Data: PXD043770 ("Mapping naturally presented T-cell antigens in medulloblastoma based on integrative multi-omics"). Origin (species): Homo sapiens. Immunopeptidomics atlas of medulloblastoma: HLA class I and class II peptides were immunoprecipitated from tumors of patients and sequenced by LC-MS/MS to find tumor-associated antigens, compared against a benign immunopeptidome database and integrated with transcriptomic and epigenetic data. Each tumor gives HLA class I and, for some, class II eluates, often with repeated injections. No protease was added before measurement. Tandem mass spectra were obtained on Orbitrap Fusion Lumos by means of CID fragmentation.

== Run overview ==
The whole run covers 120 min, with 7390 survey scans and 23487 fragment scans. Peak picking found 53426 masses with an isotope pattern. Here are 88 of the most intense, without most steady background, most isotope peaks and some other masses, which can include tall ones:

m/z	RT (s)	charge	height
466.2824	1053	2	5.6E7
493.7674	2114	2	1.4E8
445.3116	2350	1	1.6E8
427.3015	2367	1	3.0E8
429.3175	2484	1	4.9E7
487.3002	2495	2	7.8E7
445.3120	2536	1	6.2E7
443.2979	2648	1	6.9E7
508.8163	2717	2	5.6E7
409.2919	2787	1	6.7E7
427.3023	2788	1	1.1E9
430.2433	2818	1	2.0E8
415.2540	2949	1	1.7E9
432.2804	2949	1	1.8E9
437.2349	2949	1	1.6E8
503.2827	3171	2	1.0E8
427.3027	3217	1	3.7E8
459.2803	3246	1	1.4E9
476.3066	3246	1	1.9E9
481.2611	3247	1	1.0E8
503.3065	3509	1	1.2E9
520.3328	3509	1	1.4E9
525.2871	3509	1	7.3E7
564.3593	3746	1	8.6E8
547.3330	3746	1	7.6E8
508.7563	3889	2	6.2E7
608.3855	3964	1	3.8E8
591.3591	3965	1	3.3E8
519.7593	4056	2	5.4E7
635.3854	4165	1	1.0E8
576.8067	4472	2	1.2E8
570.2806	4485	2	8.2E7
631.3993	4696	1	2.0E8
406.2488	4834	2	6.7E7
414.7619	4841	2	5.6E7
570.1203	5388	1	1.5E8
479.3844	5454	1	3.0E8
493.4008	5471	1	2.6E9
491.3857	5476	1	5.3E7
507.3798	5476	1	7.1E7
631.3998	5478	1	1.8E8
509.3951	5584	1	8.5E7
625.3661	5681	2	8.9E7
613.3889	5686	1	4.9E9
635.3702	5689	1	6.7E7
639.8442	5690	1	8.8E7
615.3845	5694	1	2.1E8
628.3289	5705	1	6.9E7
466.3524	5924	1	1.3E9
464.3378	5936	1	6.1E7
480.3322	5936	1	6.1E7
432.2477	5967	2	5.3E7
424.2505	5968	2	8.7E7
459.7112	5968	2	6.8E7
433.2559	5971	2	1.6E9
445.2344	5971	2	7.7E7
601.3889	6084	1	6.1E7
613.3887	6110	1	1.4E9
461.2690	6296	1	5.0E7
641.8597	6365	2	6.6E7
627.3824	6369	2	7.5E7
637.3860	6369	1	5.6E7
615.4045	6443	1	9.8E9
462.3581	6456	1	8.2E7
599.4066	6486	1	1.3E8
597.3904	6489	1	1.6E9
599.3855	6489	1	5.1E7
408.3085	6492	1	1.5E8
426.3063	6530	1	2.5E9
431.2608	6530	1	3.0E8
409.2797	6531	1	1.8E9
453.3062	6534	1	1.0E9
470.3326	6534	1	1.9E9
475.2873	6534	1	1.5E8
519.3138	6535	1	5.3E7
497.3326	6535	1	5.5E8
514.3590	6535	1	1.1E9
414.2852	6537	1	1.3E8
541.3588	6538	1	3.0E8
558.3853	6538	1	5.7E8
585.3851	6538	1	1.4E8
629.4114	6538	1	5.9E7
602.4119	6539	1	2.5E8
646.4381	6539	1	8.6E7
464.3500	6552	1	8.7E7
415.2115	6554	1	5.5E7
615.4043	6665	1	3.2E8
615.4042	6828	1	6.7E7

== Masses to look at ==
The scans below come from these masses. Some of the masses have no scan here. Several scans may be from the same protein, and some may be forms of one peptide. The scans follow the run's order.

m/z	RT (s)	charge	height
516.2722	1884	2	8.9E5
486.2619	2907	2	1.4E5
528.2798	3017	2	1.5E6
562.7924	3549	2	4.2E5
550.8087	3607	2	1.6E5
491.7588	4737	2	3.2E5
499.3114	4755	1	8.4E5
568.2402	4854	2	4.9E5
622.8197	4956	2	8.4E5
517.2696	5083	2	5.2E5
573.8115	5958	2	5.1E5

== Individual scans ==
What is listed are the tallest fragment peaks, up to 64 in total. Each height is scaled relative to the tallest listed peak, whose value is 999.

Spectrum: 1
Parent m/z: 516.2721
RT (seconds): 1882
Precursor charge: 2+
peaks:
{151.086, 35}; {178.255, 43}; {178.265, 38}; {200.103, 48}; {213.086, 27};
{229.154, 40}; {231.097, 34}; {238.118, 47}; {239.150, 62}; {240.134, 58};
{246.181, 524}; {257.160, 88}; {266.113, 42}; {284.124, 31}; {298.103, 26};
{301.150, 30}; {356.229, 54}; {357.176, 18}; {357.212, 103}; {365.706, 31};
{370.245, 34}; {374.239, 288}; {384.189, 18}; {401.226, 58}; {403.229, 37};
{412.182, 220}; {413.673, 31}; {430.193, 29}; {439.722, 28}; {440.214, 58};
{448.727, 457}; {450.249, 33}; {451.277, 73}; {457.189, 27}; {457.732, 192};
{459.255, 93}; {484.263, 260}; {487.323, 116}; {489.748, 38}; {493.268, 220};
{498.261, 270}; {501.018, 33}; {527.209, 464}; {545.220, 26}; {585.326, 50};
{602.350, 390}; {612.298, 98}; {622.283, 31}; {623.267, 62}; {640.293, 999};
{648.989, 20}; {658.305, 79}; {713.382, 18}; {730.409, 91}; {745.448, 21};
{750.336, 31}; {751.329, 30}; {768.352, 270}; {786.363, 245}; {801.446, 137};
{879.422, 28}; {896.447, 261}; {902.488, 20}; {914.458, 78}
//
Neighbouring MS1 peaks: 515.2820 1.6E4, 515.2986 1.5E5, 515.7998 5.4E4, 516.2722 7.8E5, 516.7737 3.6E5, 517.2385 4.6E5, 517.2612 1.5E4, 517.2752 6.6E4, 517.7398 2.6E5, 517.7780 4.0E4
Matched peaks: 246.181: y2, 374.239: y3, 487.323: y4, 602.350: y5, 730.409: y6, 365.706: y6 2+, 801.446: y7, 401.226: y7 2+, 902.488: y8, 231.097: b2, 430.193: b4, 545.220: b5, 658.305: b6, 786.363: b7, 914.458: b8, 457.732: b8 2+, 229.154: y2-NH3, 356.229: y3-H2O, 357.212: y3-NH3, 585.326: y5-NH3, 713.382: y6-NH3, 213.086: b2-H2O, 284.124: b3-H2O, 412.182: b4-H2O, 527.209: b5-H2O, 640.293: b6-H2O, 768.352: b7-H2O, 896.447: b8-H2O, 448.727: b8-H2O 2+, 200.103: int(AQ), 257.160: int(QK), 301.150: int(TAQ), 357.176: int(QDI), 370.245: int(IQK)
Best candidate: ETAQDIQKV 0.99
From: Pleckstrin homology domain-containing family G member 1 (PLEKHG1, Q9ULL1)

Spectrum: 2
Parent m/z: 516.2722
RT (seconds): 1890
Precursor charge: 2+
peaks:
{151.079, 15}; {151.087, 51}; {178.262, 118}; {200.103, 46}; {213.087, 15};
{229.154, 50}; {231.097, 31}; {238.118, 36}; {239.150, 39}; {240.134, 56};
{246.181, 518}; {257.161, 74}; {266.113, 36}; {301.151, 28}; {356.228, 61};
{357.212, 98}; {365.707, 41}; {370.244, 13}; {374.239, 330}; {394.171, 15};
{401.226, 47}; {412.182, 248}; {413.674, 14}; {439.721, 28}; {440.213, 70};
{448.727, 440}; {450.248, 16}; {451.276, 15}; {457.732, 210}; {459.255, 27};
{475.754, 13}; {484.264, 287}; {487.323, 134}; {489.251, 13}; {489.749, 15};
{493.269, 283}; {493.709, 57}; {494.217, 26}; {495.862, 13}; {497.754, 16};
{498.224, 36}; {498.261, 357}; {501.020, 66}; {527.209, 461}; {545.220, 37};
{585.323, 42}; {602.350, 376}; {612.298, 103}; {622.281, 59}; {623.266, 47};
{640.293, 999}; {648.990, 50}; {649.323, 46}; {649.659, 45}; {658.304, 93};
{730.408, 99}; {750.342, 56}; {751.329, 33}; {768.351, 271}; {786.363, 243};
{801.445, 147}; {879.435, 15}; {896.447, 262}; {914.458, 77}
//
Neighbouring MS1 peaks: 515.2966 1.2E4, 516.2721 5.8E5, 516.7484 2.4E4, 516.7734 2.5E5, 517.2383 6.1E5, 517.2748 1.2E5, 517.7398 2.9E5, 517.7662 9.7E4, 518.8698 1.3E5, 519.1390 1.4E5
The same precursor as scan 1 and at about the same time. Shared peaks include scan 1's y2, y3, y4, y5, y6, y6 2+, y7 and y7 2+.
Matched peaks: 246.181: y2, 374.239: y3, 487.323: y4, 602.350: y5, 730.408: y6, 365.707: y6 2+, 801.445: y7, 401.226: y7 2+, 231.097: b2, 545.220: b5, 658.304: b6, 786.363: b7, 914.458: b8, 457.732: b8 2+, 229.154: y2-NH3, 356.228: y3-H2O, 357.212: y3-NH3, 585.323: y5-NH3, 213.087: b2-H2O, 412.182: b4-H2O, 527.209: b5-H2O, 640.293: b6-H2O, 768.351: b7-H2O, 896.447: b8-H2O, 448.727: b8-H2O 2+, 200.103: int(AQ), 257.161: int(QK), 301.151: int(TAQ), 370.244: int(IQK)
Best candidate: ETAQDIQKV 0.99
From: Pleckstrin homology domain-containing family G member 1 (PLEKHG1, Q9ULL1)

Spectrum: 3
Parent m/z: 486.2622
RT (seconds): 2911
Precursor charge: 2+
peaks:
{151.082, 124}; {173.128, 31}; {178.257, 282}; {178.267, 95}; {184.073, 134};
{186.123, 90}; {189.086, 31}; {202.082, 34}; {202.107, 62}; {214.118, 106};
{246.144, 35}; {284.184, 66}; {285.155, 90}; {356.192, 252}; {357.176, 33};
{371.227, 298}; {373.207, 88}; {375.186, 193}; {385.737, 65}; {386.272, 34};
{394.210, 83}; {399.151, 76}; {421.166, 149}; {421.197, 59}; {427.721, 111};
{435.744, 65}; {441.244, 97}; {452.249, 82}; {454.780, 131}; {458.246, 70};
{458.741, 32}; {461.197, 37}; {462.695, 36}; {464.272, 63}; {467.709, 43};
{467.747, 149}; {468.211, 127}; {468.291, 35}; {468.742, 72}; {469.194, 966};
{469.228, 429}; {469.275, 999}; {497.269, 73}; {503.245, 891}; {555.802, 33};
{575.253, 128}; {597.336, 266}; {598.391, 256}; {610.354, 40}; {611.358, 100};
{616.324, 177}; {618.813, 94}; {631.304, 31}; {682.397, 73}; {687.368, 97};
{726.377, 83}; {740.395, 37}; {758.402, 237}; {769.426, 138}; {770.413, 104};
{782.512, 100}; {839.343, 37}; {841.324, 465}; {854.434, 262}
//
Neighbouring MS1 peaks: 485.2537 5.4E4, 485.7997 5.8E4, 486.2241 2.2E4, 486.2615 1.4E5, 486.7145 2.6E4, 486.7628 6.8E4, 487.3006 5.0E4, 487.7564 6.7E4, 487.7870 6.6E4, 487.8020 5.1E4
Matched peaks: 246.144: y2, 375.186: y3, 503.245: y4, 616.324: y5, 687.368: y6, 758.402: y7, 214.118: b2, 285.155: b3, 356.192: b4, 469.275: b5, 597.336: b6, 726.377: b7, 854.434: b8, 357.176: y3-H2O, 740.395: y7-H2O, 452.249: b5-NH3, 186.123: a2
Best candidate: NVAAIQEQV 0.99
From: Hsp70-binding protein 1 (HSPBP1, Q9NZL4)

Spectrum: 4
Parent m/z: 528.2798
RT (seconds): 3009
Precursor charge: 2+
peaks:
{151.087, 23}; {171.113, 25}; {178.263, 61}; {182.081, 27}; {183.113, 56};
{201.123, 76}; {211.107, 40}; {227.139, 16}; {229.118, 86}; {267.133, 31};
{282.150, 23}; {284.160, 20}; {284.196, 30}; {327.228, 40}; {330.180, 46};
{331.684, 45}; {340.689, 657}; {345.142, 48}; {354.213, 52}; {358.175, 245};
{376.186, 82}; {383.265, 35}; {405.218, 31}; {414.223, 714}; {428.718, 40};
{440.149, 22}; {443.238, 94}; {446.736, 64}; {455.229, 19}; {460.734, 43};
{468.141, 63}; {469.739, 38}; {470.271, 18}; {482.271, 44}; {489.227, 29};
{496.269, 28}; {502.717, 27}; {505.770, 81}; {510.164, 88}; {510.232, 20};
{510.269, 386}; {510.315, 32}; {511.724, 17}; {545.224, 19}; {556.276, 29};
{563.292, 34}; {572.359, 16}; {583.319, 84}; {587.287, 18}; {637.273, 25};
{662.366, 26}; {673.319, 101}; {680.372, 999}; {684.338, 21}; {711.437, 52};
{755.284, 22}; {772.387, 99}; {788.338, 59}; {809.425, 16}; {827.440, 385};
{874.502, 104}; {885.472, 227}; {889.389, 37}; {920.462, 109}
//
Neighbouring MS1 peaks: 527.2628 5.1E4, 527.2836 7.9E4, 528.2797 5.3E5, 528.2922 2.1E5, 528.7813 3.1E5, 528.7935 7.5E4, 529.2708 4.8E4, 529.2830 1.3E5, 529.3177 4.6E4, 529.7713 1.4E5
Matched peaks: 354.213: y3, 482.271: y4, 583.319: y5, 680.372: y6, 340.689: y6 2+, 827.440: y7, 414.223: y7 2+, 229.118: b2, 376.186: b3, 469.739: b8 2+, 662.366: y6-H2O, 331.684: y6-H2O 2+, 809.425: y7-H2O, 405.218: y7-H2O 2+, 211.107: b2-H2O, 358.175: b3-H2O, 455.229: b4-H2O, 556.276: b5-H2O, 684.338: b6-H2O, 920.462: b8-H2O, 460.734: b8-H2O 2+, 201.123: a2, 563.292: int(PTQHV)
Best candidate: EVFPTQHVV 0.99
From: Non-lysosomal glucosylceramidase (GBA2, Q9HCG7)

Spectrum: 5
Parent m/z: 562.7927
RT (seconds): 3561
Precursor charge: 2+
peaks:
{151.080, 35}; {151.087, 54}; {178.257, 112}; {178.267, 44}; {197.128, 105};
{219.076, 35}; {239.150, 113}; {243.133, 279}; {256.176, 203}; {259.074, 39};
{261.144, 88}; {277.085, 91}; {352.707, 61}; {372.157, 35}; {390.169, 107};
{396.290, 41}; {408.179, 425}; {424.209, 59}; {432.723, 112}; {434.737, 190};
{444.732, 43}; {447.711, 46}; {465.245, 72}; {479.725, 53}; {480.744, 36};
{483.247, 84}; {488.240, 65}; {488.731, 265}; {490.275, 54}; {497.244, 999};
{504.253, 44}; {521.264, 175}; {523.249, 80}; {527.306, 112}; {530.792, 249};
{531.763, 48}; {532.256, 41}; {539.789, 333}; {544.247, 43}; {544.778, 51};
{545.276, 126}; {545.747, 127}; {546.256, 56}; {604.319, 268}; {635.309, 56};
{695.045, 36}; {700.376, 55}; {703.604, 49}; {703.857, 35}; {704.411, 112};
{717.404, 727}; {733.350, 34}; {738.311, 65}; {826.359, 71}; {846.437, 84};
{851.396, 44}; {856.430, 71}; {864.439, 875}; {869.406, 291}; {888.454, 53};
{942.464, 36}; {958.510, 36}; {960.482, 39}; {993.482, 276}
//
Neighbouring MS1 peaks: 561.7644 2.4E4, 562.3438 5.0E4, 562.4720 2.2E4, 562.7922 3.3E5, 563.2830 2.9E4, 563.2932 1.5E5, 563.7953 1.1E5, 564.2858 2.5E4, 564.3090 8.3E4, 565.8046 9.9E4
Matched peaks: 261.144: y2, 408.179: y3, 521.264: y4, 635.309: y5, 869.406: y7, 256.176: b2, 490.275: b4, 604.319: b5, 717.404: b6, 864.439: b7, 432.723: b7 2+, 993.482: b8, 497.244: b8 2+, 243.133: y2-H2O, 390.169: y3-H2O, 851.396: y7-H2O, 504.253: y8-H2O 2+, 239.150: b2-NH3, 700.376: b6-NH3, 424.209: b7-NH3 2+, 488.240: b8-H2O 2+, 488.731: b8-NH3 2+, 530.792: p-CH4SO 2+, 259.074: int(M[Oxidation]E-H2O), 277.085: int(M[Oxidation]E)
Best candidate: VRFSNIM[Oxidation]EI 0.99
From: Solute carrier family 35 member F5 (SLC35F5, Q8WV83)

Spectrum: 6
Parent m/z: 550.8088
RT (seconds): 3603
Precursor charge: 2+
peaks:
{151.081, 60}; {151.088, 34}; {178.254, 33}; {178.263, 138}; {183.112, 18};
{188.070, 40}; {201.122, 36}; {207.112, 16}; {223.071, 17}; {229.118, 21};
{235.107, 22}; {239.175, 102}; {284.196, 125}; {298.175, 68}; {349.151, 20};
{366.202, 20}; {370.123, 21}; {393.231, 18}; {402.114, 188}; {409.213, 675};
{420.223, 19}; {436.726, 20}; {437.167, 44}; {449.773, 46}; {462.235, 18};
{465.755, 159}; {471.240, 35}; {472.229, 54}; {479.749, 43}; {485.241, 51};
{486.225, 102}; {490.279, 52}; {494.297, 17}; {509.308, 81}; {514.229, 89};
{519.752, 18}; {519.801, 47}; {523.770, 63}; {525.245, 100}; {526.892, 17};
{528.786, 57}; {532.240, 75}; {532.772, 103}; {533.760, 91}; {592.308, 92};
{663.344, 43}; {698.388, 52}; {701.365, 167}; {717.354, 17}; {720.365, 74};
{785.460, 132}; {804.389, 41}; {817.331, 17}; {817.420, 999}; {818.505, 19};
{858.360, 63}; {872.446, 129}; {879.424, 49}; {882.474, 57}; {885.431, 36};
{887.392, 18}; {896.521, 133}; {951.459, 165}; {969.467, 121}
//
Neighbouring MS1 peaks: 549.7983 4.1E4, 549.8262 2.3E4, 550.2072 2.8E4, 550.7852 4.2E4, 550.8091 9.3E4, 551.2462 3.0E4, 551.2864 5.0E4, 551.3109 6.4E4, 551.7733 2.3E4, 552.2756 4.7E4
Matched peaks: 592.308: y5, 663.344: y6, 720.365: y7, 817.420: y8, 409.213: y8 2+, 465.755: y9 2+, 284.196: b3, 509.308: b6, 896.521: b10
Best candidate: IGLPGAGKTTW 0.99
From: Heterogeneous nuclear ribonucleoprotein U (HNRNPU, Q00839)

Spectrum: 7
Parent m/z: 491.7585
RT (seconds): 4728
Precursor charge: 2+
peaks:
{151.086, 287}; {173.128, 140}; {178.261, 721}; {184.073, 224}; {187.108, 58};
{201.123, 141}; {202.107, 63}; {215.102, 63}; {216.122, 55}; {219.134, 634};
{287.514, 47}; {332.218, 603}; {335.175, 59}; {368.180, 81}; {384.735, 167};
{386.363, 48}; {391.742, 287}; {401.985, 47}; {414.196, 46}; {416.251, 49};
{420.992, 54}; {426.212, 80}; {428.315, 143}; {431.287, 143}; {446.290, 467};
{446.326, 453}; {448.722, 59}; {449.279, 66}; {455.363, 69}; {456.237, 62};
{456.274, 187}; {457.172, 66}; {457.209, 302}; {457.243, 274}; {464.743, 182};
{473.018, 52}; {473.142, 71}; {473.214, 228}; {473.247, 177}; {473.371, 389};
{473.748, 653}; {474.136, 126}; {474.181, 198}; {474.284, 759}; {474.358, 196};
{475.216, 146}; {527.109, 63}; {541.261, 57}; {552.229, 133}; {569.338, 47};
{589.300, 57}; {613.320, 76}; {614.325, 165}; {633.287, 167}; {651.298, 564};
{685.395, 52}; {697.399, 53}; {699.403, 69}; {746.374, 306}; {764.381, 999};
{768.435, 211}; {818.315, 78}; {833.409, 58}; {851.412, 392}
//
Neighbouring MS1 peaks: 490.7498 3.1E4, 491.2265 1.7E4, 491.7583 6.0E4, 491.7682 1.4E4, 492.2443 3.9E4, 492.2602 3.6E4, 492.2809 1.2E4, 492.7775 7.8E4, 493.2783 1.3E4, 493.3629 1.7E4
Matched peaks: 219.134: y2, 332.218: y3, 431.287: y4, 552.229: b5, 651.298: b6, 764.381: b7, 851.412: b8, 201.123: y2-H2O, 633.287: b6-H2O, 746.374: b7-H2O, 833.409: b8-H2O
Best candidate: ETFSSVISL 0.98
From: Cathepsin F (CTSF, Q9UBX1)

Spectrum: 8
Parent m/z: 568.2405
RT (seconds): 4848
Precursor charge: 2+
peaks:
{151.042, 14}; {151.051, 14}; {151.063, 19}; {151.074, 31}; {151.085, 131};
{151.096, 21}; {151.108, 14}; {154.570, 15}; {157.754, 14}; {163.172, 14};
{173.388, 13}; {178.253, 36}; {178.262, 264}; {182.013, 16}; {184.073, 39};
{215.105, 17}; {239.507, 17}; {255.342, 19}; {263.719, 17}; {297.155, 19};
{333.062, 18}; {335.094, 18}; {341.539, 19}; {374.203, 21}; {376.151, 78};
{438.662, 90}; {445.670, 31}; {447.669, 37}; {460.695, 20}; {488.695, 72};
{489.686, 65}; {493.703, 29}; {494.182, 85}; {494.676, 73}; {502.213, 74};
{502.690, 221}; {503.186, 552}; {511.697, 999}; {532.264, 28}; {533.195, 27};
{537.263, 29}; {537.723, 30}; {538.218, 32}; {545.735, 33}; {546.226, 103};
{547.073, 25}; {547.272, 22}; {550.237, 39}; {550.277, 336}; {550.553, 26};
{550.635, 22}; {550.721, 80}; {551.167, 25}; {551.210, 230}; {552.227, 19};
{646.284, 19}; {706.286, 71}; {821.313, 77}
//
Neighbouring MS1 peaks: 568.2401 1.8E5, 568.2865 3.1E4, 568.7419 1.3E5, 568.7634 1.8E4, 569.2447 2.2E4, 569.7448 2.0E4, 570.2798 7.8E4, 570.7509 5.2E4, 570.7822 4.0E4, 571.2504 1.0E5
Matched peaks: nothing assigned
Best candidate: unidentified

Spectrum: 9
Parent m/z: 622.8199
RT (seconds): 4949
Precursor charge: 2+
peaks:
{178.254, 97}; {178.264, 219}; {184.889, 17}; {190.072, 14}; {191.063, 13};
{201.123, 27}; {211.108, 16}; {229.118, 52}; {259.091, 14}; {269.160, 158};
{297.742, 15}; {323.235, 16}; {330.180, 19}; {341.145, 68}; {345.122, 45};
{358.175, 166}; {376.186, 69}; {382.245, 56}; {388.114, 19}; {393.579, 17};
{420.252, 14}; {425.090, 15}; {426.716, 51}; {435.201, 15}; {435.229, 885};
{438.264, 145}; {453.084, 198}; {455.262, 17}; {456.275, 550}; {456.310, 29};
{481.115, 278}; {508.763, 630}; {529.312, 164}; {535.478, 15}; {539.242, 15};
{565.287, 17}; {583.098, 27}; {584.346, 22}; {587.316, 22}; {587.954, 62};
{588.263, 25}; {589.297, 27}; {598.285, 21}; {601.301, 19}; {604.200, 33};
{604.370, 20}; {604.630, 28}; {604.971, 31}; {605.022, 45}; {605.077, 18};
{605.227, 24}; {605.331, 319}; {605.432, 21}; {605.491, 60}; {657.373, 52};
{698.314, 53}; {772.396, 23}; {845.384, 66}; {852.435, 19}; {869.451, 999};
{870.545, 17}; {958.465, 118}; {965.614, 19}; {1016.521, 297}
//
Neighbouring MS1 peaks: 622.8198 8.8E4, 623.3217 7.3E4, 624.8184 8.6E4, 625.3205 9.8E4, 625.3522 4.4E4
Matched peaks: 269.160: y2, 382.245: y3, 529.312: y4, 657.373: y5, 772.396: y6, 869.451: y7, 435.229: y7 2+, 1016.521: y8, 508.763: y8 2+, 229.118: b2, 376.186: b3, 588.263: b5, 426.716: y7-NH3 2+, 211.108: b2-H2O, 358.175: b3-H2O, 698.314: b6-H2O, 845.384: b7-H2O, 958.465: b8-H2O, 201.123: a2, 341.145: int(PDQ), 601.301: int(PDQFI)
Best candidate: EVFPDQFIHL 0.99
From: Beta-hexosaminidase subunit beta (HEXB, P07686)

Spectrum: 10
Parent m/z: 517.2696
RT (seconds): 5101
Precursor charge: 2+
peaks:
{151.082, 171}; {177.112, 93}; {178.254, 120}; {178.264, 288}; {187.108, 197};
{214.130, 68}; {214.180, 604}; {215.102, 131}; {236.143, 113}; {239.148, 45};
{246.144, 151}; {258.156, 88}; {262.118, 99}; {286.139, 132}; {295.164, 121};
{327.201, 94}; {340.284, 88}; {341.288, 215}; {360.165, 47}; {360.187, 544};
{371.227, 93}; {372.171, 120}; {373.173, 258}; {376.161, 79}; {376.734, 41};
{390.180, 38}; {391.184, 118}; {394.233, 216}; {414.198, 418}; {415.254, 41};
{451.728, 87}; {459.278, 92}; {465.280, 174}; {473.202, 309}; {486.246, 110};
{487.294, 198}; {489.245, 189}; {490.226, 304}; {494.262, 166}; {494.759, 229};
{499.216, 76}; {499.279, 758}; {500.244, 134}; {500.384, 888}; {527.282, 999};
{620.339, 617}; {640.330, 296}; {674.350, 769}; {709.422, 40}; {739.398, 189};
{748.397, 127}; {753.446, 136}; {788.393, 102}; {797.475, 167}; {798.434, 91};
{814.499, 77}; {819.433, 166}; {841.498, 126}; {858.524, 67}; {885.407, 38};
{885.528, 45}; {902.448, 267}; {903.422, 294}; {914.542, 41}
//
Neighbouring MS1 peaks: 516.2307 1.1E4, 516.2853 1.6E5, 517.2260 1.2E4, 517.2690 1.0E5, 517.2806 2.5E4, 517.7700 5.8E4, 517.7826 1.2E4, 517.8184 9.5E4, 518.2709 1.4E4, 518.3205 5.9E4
Matched peaks: 246.144: y2, 360.187: y3, 620.339: y5, 748.397: y6, 819.433: y7, 215.102: b2, 286.139: b3, 414.198: b4, 527.282: b5, 674.350: b6, 788.393: b7, 489.245: y4-H2O, 490.226: y4-NH3, 885.407: b8-NH3, 187.108: a2, 376.161: int(FNN)
Best candidate: DVAQIFNNI 0.99
From: Calcium-binding protein 39 (CAB39, Q9Y376)

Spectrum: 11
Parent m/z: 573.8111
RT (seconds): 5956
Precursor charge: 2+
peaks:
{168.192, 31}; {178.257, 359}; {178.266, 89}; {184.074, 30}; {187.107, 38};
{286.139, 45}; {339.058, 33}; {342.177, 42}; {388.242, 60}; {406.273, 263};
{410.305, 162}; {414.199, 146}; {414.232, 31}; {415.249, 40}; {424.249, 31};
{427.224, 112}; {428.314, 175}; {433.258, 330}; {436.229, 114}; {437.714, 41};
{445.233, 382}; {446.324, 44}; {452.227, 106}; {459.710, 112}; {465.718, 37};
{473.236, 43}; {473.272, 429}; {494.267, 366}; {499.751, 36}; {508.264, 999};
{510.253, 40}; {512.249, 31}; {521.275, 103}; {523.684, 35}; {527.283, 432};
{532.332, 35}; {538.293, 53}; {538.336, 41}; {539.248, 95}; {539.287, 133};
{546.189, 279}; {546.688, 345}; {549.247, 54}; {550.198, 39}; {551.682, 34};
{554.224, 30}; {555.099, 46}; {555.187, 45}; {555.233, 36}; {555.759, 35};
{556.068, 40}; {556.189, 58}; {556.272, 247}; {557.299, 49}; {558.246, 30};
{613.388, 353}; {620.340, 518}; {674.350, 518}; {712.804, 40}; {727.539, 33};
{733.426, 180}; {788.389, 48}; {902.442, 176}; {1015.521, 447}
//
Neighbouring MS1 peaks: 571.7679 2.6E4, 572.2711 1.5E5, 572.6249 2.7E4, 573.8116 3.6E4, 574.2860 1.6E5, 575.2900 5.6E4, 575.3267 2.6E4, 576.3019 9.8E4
Against scan 10, the neutral mass is about 113.08 Da heavier. The peaks in common include that scan's b3, b4, b5, b6 and b7. Shifted by that mass: that scan's y3 to 473.272 (y4 here), y5 to 733.426 (y6 here).
Matched peaks: 473.272: y4, 620.340: y5, 733.426: y6, 286.139: b3, 414.199: b4, 527.283: b5, 674.350: b6, 788.389: b7, 902.442: b8, 1015.521: b9, 510.253: b5-NH3, 187.107: a2, 342.177: int(NNI)
Best candidate: DVAQIFNNIL 0.99
From: Calcium-binding protein 39 (CAB39, Q9Y376)

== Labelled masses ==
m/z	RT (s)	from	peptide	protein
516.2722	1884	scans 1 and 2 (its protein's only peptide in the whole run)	ETAQDIQKV	PLEKHG1 (rests on one peptide)
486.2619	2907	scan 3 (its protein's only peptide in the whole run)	NVAAIQEQV	HSPBP1 (rests on one peptide)
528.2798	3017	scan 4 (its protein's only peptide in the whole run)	EVFPTQHVV	GBA2 (rests on one peptide)
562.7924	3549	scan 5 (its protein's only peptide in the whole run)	VRFSNIM[Oxidation]EI	SLC35F5 (rests on one peptide)
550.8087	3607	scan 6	IGLPGAGKTTW	HNRNPU
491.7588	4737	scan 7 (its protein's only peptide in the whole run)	ETFSSVISL	CTSF (rests on one peptide)
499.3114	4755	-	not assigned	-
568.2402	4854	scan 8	not assigned	-
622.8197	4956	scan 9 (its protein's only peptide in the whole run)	EVFPDQFIHL	HEXB (rests on one peptide)
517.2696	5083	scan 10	DVAQIFNNI	CAB39
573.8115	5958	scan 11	DVAQIFNNIL	CAB39

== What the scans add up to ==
- Scans 10 and 11: 2 peptides of Calcium-binding protein 39 (CAB39, Q9Y376). These scans cover residues 97-106 of its 341 residues.